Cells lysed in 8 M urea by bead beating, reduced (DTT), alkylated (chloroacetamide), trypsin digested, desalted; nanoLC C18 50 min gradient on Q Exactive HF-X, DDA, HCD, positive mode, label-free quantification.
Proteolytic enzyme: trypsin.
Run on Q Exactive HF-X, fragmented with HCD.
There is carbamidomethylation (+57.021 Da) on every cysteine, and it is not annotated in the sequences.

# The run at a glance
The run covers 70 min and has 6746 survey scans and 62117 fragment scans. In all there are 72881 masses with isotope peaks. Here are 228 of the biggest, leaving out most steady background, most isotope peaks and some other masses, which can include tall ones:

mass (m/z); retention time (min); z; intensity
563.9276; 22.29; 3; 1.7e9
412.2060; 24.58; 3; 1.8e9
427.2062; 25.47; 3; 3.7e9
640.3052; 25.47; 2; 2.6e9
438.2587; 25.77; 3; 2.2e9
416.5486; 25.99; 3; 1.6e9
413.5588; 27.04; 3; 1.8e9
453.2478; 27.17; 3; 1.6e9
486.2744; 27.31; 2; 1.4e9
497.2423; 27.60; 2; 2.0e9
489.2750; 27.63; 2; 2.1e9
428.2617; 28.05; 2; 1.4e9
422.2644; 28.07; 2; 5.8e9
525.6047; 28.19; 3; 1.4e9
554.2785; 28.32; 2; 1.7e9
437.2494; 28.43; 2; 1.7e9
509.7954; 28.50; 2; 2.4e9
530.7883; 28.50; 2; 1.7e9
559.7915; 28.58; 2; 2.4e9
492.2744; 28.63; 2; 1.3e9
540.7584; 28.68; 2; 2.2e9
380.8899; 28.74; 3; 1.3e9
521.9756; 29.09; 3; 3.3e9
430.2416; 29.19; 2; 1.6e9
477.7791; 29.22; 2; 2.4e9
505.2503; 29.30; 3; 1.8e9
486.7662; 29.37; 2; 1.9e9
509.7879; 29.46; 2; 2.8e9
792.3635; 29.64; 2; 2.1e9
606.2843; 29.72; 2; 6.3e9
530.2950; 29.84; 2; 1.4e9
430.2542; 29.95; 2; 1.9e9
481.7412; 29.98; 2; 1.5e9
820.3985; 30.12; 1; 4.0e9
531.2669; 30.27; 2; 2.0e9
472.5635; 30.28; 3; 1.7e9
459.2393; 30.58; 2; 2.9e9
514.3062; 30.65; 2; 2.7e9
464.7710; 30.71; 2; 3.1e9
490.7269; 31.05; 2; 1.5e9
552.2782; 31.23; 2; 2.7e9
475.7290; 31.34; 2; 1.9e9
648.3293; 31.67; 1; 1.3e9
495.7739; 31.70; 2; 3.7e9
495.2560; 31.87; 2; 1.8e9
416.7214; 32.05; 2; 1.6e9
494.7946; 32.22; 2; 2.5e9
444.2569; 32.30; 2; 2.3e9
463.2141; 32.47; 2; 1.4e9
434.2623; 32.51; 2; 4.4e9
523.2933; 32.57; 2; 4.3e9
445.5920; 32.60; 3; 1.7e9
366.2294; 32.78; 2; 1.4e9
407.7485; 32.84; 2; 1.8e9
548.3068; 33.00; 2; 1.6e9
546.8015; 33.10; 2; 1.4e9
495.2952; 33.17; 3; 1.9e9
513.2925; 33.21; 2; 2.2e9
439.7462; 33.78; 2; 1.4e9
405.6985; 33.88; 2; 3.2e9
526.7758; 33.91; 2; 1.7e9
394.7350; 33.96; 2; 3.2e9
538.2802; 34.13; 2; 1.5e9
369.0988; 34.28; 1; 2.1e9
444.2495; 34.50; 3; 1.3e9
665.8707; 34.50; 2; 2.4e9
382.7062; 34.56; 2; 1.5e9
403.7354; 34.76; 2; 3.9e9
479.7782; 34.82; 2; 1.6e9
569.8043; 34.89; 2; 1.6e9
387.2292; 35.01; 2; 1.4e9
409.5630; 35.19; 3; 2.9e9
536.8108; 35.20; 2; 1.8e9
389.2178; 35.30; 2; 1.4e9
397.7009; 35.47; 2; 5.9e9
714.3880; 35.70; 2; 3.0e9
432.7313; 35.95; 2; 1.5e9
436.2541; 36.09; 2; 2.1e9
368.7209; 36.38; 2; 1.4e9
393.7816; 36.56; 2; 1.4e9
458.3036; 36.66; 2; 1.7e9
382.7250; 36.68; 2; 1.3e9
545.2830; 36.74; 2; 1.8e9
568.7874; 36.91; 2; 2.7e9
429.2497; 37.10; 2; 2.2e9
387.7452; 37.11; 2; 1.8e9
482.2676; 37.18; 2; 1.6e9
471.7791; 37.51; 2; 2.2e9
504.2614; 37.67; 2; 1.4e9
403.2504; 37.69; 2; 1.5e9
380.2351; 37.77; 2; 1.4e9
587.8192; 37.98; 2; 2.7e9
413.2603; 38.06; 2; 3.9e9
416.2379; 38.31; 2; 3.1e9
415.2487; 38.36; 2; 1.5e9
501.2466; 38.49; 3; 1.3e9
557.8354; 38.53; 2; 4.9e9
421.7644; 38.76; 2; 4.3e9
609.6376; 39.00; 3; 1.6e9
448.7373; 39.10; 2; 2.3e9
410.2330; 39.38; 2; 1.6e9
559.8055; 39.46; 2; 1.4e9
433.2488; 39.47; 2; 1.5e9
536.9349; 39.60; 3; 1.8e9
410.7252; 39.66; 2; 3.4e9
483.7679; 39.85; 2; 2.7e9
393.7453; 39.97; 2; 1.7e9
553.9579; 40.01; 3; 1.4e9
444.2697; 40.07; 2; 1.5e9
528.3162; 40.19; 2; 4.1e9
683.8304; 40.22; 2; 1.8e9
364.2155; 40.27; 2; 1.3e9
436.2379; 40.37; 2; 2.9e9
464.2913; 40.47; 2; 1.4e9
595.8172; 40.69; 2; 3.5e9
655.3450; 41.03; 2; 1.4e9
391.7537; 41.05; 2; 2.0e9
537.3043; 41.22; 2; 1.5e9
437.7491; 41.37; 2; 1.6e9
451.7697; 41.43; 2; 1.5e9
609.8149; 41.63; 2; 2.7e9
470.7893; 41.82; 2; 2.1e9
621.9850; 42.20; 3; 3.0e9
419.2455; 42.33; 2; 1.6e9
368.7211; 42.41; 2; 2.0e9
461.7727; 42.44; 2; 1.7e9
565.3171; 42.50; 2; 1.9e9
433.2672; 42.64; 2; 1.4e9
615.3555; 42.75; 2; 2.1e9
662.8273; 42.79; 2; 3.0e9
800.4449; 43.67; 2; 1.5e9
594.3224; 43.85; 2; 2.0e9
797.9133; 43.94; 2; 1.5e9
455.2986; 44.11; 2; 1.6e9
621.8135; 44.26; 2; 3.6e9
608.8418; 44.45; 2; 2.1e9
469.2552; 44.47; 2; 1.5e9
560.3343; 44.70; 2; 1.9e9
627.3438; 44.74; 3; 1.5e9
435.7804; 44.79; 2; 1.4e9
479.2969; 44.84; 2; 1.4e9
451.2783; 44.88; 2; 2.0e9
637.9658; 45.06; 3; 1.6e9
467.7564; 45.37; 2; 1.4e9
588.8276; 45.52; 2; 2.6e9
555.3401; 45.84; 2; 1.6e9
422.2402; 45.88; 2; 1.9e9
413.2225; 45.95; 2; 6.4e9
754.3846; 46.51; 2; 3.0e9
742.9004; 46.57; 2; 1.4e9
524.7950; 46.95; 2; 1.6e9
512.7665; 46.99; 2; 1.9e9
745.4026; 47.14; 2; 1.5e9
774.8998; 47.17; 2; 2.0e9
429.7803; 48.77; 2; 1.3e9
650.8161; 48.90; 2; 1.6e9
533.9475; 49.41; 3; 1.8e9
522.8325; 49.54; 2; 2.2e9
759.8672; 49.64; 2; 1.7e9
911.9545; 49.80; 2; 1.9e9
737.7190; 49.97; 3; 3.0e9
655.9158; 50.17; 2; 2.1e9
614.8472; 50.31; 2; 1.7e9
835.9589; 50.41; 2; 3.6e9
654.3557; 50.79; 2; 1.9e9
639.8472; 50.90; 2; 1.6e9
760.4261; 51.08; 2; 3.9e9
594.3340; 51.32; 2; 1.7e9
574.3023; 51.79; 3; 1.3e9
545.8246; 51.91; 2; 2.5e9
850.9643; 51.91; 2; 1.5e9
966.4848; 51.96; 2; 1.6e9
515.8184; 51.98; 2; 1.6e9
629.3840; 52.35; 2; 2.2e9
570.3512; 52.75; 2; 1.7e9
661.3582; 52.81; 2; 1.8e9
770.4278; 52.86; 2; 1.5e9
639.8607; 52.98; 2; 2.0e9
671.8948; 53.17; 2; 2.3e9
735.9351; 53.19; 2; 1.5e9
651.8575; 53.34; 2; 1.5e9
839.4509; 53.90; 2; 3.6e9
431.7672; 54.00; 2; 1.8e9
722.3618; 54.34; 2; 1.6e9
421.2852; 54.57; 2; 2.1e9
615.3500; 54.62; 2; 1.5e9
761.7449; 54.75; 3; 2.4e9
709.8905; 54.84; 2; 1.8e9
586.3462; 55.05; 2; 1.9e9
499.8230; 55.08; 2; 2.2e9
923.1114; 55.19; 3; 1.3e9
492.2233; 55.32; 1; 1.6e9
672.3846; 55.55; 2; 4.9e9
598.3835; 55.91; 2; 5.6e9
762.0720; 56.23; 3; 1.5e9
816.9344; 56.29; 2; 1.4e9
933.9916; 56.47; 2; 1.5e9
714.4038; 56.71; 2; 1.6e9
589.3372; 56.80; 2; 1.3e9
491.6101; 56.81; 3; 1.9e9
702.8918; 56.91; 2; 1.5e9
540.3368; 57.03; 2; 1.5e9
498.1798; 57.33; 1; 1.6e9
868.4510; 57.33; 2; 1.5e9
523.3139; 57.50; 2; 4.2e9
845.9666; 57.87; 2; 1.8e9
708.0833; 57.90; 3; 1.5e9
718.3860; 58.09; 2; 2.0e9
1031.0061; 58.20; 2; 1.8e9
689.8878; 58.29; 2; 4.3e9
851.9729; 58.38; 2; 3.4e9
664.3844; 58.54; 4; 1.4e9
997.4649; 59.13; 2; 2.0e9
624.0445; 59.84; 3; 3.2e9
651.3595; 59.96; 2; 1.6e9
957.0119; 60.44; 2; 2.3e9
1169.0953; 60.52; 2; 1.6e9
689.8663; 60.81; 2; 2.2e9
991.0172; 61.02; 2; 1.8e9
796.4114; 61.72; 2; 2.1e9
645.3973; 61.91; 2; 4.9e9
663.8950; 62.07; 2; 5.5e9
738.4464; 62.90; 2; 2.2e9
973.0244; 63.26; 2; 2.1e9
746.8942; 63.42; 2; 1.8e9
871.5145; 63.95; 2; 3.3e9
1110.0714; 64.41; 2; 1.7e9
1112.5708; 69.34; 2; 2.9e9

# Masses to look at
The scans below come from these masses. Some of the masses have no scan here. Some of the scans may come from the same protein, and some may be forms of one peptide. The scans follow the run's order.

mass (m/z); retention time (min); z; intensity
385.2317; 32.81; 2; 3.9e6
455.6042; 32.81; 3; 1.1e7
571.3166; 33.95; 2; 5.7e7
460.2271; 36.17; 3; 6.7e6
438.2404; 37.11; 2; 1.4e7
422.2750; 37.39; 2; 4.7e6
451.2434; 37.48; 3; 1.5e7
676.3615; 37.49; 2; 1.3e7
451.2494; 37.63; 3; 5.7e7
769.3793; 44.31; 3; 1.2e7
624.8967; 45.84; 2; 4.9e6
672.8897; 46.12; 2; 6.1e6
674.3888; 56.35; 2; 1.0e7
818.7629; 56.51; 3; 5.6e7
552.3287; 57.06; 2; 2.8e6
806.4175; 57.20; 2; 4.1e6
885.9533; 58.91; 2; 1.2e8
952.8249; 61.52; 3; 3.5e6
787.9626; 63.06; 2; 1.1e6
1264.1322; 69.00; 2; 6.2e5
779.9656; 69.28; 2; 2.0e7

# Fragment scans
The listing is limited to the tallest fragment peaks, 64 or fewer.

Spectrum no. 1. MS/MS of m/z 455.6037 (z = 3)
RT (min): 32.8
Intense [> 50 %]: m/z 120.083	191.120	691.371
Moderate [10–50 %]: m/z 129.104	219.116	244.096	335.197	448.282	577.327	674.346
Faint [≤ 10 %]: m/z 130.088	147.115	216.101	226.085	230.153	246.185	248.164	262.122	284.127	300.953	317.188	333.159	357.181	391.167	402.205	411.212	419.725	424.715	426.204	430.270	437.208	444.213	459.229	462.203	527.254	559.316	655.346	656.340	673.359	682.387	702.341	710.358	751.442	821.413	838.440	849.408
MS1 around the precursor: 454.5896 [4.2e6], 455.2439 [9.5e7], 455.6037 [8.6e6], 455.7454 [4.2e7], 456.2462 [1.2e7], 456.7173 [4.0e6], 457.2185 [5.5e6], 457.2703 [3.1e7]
Fragment matches: no ion series assigned
Plausible peptides: no reliable match

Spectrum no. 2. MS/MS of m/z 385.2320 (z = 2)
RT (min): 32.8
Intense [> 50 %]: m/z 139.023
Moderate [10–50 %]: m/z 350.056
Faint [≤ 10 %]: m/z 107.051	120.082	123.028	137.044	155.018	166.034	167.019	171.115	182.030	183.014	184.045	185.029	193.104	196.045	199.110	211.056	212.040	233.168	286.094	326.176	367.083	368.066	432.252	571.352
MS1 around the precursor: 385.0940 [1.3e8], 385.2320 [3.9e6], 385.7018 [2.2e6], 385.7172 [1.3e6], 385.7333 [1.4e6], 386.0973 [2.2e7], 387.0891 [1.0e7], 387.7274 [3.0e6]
Fragment matches: no ion series assigned
Plausible peptides: no confident match

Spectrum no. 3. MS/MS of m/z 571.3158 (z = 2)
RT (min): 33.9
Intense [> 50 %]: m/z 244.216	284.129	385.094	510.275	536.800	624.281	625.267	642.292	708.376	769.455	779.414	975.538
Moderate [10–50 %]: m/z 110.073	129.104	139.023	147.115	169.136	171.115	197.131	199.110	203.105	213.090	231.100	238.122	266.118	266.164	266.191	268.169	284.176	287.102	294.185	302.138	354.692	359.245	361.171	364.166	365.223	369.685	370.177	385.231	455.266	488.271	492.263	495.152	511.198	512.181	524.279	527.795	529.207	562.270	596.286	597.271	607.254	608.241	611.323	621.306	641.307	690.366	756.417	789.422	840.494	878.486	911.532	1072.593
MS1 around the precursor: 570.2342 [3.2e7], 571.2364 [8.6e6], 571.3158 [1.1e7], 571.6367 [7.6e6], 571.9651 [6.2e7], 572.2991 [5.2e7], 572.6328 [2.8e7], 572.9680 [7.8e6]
Fragment matches:
y1	147.12
y7	769.46
y7^2	385.23
y8	840.49
y9	911.53
b2	231.10
b3	302.14
y1-H2O	129.10
b2-H2O	213.09
b3-H2O	284.13
a2	203.11
Plausible peptides:
  ETAAPTPVEVK (0.90)

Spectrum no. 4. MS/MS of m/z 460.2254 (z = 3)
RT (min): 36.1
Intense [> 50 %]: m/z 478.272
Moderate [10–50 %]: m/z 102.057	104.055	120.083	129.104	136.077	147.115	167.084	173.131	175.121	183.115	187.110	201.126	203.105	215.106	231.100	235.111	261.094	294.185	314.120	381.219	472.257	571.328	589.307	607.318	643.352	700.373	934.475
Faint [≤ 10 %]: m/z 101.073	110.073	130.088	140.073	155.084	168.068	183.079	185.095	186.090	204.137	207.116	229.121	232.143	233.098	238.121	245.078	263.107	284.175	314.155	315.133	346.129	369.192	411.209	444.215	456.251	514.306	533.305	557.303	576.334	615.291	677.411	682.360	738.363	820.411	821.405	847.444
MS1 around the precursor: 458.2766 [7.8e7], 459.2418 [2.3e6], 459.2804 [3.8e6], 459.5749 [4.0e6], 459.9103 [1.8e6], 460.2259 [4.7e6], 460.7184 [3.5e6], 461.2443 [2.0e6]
Fragment matches:
y1	147.12
y2	284.18
y4	472.26
y5	571.33
y6	700.37
y7	847.44
y8	934.48
b2	231.10
b3	346.13
y1-H2O	129.10
y1-NH3	130.09
y6-H2O	682.36
a2	203.11
imm. E	102.06
imm. H	110.07
imm. F	120.08
Plausible peptides:
  TEDVSFEVSTHK (0.99)

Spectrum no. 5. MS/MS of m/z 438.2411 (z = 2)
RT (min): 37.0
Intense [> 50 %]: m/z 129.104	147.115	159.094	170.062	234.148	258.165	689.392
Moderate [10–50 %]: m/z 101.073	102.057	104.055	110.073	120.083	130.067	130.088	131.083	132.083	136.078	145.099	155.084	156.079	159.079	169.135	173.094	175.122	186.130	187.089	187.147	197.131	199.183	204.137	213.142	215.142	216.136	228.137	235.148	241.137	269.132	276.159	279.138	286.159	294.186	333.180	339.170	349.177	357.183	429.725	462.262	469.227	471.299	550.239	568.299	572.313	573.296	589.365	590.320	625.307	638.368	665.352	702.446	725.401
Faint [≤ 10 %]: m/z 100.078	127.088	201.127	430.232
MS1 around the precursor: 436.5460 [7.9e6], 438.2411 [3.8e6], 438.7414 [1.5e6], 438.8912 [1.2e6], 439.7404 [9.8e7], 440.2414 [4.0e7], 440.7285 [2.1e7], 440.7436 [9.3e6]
Fragment matches:
y1	147.12
y2	234.15
y3	349.18
y4	462.26
y5	590.32
y6	689.39
b2	286.16
y1-H2O	129.10
y1-NH3	130.09
y2-H2O	216.14
y5-H2O	572.31
y5-NH3	573.30
b5-NH3	625.31
a2	258.17
parent-NH3^2	429.73
internal VQ	228.14
internal QID	357.18
imm. Q	101.07
imm. W	159.09
Plausible peptides:
  WVQIDSK (0.99)

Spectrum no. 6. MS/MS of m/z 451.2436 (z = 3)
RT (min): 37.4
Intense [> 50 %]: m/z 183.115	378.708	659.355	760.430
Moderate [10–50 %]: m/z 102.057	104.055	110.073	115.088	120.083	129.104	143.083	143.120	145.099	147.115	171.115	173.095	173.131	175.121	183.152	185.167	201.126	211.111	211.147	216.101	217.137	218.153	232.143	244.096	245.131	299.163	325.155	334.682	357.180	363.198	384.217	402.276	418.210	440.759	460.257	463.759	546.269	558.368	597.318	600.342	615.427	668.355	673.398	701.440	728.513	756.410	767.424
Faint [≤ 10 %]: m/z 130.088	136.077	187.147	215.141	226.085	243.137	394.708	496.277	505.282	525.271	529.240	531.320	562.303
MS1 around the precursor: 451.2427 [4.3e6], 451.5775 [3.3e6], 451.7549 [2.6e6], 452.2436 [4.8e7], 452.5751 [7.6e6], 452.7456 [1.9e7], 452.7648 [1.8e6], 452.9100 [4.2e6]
Fragment matches:
y1	175.12
y4	460.26
y5	597.32
y5^2	299.16
y6	668.36
y6^2	334.68
y7	767.42
y7^2	384.22
y8^2	440.76
y9^2	505.28
y10^2	562.30
y9-H2O^2	496.28
b2-H2O	211.11
b3-H2O	325.16
a1	102.06
a2	201.13
internal NEI	357.18
imm. H	110.07
Plausible peptides:
  EVNEIVAHGIDR (0.99)

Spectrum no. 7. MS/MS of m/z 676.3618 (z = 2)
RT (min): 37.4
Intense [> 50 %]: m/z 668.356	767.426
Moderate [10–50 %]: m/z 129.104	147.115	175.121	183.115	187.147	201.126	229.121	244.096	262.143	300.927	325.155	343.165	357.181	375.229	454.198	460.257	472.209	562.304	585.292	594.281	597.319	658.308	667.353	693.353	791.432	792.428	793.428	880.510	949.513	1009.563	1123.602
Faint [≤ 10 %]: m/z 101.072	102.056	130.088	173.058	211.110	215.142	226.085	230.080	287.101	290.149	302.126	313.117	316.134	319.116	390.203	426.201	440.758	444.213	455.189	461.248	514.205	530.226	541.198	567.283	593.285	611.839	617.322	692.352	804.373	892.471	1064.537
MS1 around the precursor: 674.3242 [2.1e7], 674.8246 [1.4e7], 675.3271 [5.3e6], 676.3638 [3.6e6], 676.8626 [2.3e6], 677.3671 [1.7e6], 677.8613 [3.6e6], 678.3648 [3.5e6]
Same neutral mass as scan 6, in a different charge state and at about the same time. Shared peaks include that scan's y1, y4, y5, y6, y7, y8^2 and y10^2.
Fragment matches:
y1	175.12
y2	290.15
y4	460.26
y5	597.32
y6	668.36
y7	767.43
y8	880.51
y8^2	440.76
y9	1009.56
y10	1123.60
y10^2	562.30
y11^2	611.84
b2	229.12
b3	343.17
b4	472.21
b5	585.29
b8	892.47
b2-H2O	211.11
b3-H2O	325.16
b4-H2O	454.20
b5-H2O	567.28
a1	102.06
a2	201.13
a4	444.21
parent-H2O^2	667.35
internal NE-H2O	226.09
internal NE	244.10
internal NEI	357.18
Plausible peptides:
  EVNEIVAHGIDR (0.99)

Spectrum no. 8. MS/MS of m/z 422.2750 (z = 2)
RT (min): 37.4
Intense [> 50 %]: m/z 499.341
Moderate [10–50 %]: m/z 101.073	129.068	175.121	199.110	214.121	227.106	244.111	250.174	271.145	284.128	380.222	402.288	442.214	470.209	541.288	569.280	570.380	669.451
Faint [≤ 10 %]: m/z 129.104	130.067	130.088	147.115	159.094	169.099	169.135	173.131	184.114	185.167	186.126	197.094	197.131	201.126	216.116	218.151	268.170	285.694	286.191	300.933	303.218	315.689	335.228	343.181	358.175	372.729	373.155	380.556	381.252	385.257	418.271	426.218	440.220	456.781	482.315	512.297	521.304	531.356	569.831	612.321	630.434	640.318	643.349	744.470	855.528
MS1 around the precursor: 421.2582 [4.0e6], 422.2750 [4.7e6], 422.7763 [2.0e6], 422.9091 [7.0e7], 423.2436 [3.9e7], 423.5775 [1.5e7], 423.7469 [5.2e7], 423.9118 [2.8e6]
Fragment matches:
y1	147.12
y2	218.15
y4	418.27
y5	531.36
y7	744.47
b2	214.12
y1-H2O	129.10
y1-NH3	130.09
y2-NH3	201.13
b2-NH3	197.09
a2	186.13
Plausible peptides:
  VNVITVAK (0.90)
Another precursor seems to contribute: GAPEGWVAPVKR [z=3] - b2 129.07, y1 175.12, y2 303.22, y3 402.29, y4 499.34, y5 570.38, y6 669.45, y7 855.53

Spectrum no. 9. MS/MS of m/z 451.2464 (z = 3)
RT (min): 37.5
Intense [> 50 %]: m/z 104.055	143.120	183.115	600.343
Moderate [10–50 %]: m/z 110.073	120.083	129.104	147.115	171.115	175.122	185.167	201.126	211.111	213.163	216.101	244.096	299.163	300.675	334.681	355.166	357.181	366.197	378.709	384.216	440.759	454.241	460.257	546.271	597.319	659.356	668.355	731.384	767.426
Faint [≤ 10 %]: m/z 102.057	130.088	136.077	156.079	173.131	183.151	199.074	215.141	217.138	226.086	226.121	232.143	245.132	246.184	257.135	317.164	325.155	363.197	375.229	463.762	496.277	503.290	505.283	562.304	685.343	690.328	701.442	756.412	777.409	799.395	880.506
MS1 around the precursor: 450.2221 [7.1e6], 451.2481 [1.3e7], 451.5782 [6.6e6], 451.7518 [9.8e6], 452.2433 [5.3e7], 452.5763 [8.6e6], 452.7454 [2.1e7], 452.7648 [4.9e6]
Same neutral mass as scan 7, in a different charge state and at about the same time. Shared peaks include scan 7's y1, y4, y5, y6, y7, y8, y8^2 and y10^2.
Fragment matches:
y1	175.12
y4	460.26
y5	597.32
y5^2	299.16
y6	668.36
y6^2	334.68
y7	767.43
y7^2	384.22
y8	880.51
y8^2	440.76
y9^2	505.28
y10^2	562.30
y9-H2O^2	496.28
b2-H2O	211.11
b3-H2O	325.16
a1	102.06
a2	201.13
internal NEI	357.18
imm. H	110.07
Plausible peptides:
  EVNEIVAHGIDR (0.90)

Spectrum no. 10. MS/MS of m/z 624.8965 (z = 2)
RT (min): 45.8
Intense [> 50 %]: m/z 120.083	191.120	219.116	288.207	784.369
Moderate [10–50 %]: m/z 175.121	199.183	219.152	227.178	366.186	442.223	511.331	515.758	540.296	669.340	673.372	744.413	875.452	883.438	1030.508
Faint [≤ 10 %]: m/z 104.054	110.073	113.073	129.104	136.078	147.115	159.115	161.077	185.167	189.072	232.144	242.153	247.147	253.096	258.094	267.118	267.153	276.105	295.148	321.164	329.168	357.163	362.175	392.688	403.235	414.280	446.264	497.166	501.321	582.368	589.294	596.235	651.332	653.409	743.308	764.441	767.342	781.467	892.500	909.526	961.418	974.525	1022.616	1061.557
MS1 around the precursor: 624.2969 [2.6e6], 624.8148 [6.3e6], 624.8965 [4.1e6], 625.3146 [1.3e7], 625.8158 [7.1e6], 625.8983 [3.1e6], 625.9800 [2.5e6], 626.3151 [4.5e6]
Fragment matches:
y1	147.12
y4	414.28
y5	511.33
y6	582.37
y7	653.41
y8	781.47
y9	909.53
y10	1022.62
b2	227.18
y1-H2O	129.10
y8-NH3	764.44
y9-NH3	892.50
a2	199.18
Plausible peptides:
  ILLQQAAPPGIK (0.90)

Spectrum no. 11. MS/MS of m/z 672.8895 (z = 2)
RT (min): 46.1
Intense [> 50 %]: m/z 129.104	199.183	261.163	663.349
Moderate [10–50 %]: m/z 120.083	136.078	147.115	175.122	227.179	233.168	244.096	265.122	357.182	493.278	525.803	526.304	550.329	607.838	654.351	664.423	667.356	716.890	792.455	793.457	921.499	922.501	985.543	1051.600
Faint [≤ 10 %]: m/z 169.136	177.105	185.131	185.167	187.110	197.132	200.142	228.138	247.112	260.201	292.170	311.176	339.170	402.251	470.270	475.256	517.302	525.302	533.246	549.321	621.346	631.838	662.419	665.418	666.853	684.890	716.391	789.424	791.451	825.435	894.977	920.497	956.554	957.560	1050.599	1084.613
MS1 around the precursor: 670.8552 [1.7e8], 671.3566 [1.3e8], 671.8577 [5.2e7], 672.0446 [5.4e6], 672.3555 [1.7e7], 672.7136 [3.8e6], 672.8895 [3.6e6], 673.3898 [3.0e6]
Fragment matches:
y1	147.12
y4	475.26
y7	789.42
y9	985.54
y9^2	493.28
y10	1084.61
b2	261.16
y1-H2O	129.10
y11-NH3^2	607.84
a2	233.17
imm. F	120.08
Plausible peptides:
  IFVPVNTVAEQK (0.90)

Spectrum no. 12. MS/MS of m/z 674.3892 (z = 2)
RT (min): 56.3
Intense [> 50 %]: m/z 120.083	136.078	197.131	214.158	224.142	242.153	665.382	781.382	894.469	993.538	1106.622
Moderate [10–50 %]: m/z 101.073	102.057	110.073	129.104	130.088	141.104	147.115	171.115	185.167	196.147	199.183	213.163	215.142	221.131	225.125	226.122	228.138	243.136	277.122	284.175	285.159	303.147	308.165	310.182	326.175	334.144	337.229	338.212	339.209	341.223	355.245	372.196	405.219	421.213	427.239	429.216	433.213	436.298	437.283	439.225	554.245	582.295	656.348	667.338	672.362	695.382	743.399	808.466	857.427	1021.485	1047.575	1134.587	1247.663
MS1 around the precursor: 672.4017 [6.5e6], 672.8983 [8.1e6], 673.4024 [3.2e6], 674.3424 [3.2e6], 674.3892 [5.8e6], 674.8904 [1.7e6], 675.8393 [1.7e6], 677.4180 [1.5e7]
Fragment matches:
y1	147.12
y2	310.18
y3	439.23
y5	667.34
y6	781.38
y7	894.47
y8	993.54
y9	1106.62
b2	242.15
y1-H2O	129.10
y1-NH3	130.09
y3-H2O	421.21
b2-H2O	224.14
b2-NH3	225.13
b3-H2O	337.23
b3-NH3	338.21
b4-H2O	436.30
b4-NH3	437.28
a1	101.07
a2	214.16
parent-H2O^2	665.38
internal IV-CO	185.17
internal IV	213.16
internal LN	228.14
internal LNL	341.22
imm. E	102.06
imm. Y	136.08
Plausible peptides:
  QLIVLNLDEYK (0.99)

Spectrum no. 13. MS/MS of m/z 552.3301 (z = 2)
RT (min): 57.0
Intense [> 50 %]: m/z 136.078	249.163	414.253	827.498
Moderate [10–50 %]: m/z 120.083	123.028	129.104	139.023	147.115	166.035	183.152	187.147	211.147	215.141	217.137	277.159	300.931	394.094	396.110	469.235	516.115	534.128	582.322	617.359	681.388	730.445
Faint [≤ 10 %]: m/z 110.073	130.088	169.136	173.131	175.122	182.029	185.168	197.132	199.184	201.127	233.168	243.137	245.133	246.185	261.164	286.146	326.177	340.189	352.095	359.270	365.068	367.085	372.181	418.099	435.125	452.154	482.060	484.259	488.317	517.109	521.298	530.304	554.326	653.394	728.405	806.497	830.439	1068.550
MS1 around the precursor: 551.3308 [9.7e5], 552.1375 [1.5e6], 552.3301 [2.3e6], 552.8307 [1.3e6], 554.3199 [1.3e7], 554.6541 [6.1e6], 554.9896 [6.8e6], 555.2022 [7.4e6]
Fragment matches:
y1	147.12
y2	246.19
y3	359.27
y4	488.32
y5	617.36
y6	730.45
y7	827.50
y7^2	414.25
b2	277.16
y1-H2O	129.10
y1-NH3	130.09
a2	249.16
internal LP-CO	183.15
internal LP	211.15
internal LE-CO	215.14
internal LE	243.14
internal PLE	340.19
internal LEE	372.18
internal PLEE	469.24
internal PLEEL	582.32
internal PLEELV	681.39
imm. Y	136.08
Plausible peptides:
  YLPLEELVK (0.99)

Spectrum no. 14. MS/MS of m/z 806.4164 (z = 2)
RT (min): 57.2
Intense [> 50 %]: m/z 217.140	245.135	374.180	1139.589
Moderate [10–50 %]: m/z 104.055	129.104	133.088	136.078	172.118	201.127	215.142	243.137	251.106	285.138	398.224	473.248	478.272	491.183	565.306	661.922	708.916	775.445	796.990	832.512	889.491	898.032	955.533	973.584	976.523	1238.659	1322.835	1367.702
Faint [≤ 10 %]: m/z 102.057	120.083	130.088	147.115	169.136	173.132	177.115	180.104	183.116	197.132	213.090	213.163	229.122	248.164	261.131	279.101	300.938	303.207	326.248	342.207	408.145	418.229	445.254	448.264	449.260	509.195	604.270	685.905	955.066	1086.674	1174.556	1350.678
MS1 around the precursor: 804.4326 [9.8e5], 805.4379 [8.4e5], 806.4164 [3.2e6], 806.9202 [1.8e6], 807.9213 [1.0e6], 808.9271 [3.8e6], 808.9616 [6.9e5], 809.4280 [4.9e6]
Fragment matches:
y1	147.12
y3	303.21
y5	565.31
y7	775.45
y8	889.49
y9	976.52
y10	1139.59
y11	1238.66
y12	1367.70
b2	245.14
b3	374.18
b4	473.25
y1-H2O	129.10
y1-NH3	130.09
y12-NH3	1350.68
a2	217.14
a4	445.25
internal EV-CO	201.13
internal IE-CO	215.14
internal EV	229.12
internal IE	243.14
internal YS	251.11
internal IEV	342.21
imm. E	102.06
imm. M	104.06
imm. F	120.08
imm. Y	136.08
Plausible peptides:
  MIEVYSNPLFDGVK (0.99)

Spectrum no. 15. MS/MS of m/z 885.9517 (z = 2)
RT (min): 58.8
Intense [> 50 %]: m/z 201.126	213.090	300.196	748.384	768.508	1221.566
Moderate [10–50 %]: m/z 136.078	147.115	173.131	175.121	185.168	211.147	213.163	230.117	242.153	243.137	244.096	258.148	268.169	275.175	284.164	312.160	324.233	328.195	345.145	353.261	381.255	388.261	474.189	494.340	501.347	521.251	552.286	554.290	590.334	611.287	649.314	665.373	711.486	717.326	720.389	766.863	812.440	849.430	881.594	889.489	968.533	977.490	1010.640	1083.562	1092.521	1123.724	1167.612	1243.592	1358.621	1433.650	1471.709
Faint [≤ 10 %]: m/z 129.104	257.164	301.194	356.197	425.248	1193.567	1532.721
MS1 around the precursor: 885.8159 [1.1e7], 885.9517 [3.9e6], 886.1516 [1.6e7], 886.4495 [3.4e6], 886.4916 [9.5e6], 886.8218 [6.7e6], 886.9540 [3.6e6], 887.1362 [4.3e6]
Fragment matches:
y1	175.12
y4	552.29
y5	665.37
y6	812.44
y8	968.53
y9	1083.56
y10	1243.59
y11	1358.62
y12	1471.71
b2	201.13
b3	300.20
a2	173.13
Plausible peptides:
  TVVIDCDGVFLTFER (0.99)

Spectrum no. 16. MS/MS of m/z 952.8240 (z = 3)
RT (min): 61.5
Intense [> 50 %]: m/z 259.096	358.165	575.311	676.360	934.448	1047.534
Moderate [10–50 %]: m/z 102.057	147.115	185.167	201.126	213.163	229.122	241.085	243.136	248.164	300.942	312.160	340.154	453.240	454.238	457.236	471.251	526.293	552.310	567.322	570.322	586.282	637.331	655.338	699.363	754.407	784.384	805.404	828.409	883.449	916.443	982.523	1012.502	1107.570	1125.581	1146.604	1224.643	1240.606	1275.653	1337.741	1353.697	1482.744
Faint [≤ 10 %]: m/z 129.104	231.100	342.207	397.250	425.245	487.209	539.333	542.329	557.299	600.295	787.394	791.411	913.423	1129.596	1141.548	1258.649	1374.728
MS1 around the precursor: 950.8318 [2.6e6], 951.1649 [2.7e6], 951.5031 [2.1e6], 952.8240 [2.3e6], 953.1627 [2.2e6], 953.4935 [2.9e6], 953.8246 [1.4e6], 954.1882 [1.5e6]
Fragment matches:
y1	147.12
y2	248.16
y5	575.31
y6	676.36
y7	805.40
y8	934.45
y9	1047.53
y10	1146.60
y11	1275.65
y12	1374.73
b2	259.10
b3	358.17
b4	471.25
b5	570.32
b6	699.36
b7	828.41
b10	1125.58
b11	1224.64
b12	1353.70
b13	1482.74
y1-H2O	129.10
y5-H2O	557.30
y7-H2O	787.39
y8-H2O	916.44
b2-H2O	241.09
b3-H2O	340.15
b4-H2O	453.24
b5-H2O	552.31
b10-H2O	1107.57
a1	102.06
a2	231.10
a5	542.33
internal VL-CO	185.17
internal TV	201.13
internal VL	213.16
internal EV	229.12
internal IE	243.14
internal EVL	342.21
internal PTVV	397.25
internal VVEE	457.24
internal EEVE	487.21
internal PTVVE	526.29
internal PTVVEE	655.34
Plausible peptides:
  EEVLVEEPTVVEEVEVIEETPTETK (0.99)

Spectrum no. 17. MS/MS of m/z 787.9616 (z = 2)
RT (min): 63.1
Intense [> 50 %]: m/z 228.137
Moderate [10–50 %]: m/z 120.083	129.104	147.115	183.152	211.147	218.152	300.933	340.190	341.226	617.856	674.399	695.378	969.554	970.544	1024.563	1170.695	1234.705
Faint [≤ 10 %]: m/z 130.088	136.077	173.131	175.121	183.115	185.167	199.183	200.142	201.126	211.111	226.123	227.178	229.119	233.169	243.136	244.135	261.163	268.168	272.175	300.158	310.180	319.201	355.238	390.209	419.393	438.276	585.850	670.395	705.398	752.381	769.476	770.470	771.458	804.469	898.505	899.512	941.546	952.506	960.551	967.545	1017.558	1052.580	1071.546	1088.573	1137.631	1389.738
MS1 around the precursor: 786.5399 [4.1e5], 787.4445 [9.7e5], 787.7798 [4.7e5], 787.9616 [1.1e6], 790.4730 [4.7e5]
Fragment matches:
y1	147.12
y2	218.15
y6	705.40
y7	804.47
y8	967.55
y9	1024.56
y11	1234.71
y11^2	617.86
y12^2	674.40
b2	228.14
b3	341.23
b4	438.28
b7	771.46
b9	1017.56
y1-H2O	129.10
y1-NH3	130.09
y2-NH3	201.13
b2-NH3	211.11
a2	200.14
internal LP-CO	183.15
internal LI-CO	199.18
internal LP	211.15
internal LI	227.18
internal PIG	268.17
imm. Y	136.08
Plausible peptides:
  LNLPIGYVM[Oxidation]NLIAK (0.99)

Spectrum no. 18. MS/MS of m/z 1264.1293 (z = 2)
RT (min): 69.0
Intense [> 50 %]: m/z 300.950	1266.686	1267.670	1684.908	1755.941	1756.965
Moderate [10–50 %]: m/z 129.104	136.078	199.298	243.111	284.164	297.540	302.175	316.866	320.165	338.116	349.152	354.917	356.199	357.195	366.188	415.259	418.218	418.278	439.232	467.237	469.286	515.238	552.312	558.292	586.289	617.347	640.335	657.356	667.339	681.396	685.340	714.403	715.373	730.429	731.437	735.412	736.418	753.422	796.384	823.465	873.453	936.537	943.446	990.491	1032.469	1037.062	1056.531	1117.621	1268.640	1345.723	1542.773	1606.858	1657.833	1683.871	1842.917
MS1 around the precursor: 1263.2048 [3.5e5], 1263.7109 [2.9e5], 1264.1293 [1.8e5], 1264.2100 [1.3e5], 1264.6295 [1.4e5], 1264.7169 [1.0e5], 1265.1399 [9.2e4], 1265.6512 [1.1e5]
Fragment matches: no ion series assigned
Plausible peptides: no peptide assigned

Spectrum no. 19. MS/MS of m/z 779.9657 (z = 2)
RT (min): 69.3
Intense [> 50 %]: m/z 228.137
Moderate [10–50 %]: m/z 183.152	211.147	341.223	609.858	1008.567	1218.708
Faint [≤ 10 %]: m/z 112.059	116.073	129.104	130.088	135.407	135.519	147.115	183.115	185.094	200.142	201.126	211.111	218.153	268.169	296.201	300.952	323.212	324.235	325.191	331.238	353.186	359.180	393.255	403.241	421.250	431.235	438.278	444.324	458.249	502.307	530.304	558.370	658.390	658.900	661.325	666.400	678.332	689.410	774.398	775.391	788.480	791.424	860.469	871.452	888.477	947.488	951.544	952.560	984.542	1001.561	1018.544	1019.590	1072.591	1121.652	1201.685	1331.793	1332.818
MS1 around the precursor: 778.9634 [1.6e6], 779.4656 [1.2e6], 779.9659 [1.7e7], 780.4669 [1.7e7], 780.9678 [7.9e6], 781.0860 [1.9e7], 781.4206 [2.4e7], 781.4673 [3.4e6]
Against scan 17, this peptide measures about 15.99 Da lighter. Recurring here: that scan's b2, b3, b4, y1 and y2. Shifted by that mass: that scan's b9 to 1001.56, y6 to 689.41, y7 to 788.48, y8 to 951.54, y9 to 1008.57.
Fragment matches:
y1	147.12
y2	218.15
y3	331.24
y4	444.32
y5	558.37
y6	689.41
y7	788.48
y8	951.54
y9	1008.57
y10	1121.65
y11	1218.71
y11^2	609.86
y12	1331.79
y12^2	666.40
b2	228.14
b3	341.22
b4	438.28
b9	1001.56
y1-H2O	129.10
y1-NH3	130.09
y2-NH3	201.13
y11-NH3	1201.69
b2-NH3	211.11
b3-H2O	323.21
b4-NH3	421.25
b9-NH3	984.54
a2	200.14
internal LP-CO	183.15
internal LP	211.15
internal PIG	268.17
internal LPI	324.24
internal NLP	325.19
internal MNL	359.18
internal PIGY	431.24
internal VMNL	458.25
internal PIGYV	530.30
Plausible peptides:
  LNLPIGYVMNLIAK (0.99)

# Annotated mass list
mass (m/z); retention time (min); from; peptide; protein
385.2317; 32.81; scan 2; unknown; -
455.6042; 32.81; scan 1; unknown; -
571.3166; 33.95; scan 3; ETAAPTPVEVK; yajC
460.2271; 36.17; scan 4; TEDVSFEVSTHK; DUF2140 domain-containing protein (A0A2R8A0A2)
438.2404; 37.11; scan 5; WVQIDSK; DUF2140 domain-containing protein (A0A2R8A0A2)
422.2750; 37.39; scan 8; VNVITVAK; PTS fructose transporter subunit IIB (A0A7Z8G545)
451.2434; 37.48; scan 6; EVNEIVAHGIDR; DUF2140 domain-containing protein (A0A2R8A0A2)
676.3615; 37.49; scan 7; EVNEIVAHGIDR; DUF2140 domain-containing protein (A0A2R8A0A2)
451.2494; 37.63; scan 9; EVNEIVAHGIDR; DUF2140 domain-containing protein (A0A2R8A0A2)
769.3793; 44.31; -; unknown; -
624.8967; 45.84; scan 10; ILLQQAAPPGIK; PTS fructose transporter subunit IIB (A0A7Z8G545)
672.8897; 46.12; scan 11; IFVPVNTVAEQK; DUF2140 domain-containing protein (A0A2R8A0A2)
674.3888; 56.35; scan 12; QLIVLNLDEYK; DUF2140 domain-containing protein (A0A2R8A0A2)
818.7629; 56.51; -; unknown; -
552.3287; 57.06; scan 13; YLPLEELVK; DUF2140 domain-containing protein (A0A2R8A0A2)
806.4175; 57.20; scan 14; MIEVYSNPLFDGVK; PTS fructose transporter subunit IIB (A0A7Z8G545)
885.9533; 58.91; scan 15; TVVIDCDGVFLTFER; yajC
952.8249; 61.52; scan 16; EEVLVEEPTVVEEVEVIEETPTETK; yajC
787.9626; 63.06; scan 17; LNLPIGYVM[Oxidation]NLIAK; DUF2140 domain-containing protein (A0A2R8A0A2)
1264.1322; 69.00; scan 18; unknown; -
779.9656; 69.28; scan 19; LNLPIGYVMNLIAK; DUF2140 domain-containing protein (A0A2R8A0A2)

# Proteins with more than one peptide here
- Scans 3, 15 and 16: 3 peptides of Preprotein translocase subunit YajC (yajC, A0A2R8A1H0). These scans cover residues 64-78 and 86-121 of its 121 residues.
- Scans 4, 5, 6, 7, 9, 11, 12, 13, 17 and 19: 7 peptides of DUF2140 domain-containing protein (CKN69_10275, A0A2R8A0A2). These scans cover residues 40-51, 56-67, 69-80, 138-151, 158-164, 166-176 and 200-208 of its 209 residues.
- Scans 8, 10 and 14: 3 peptides of PTS fructose transporter subunit IIB (CKN69_02925, A0A7Z8G545). These scans cover residues 47-80 of its 164 residues.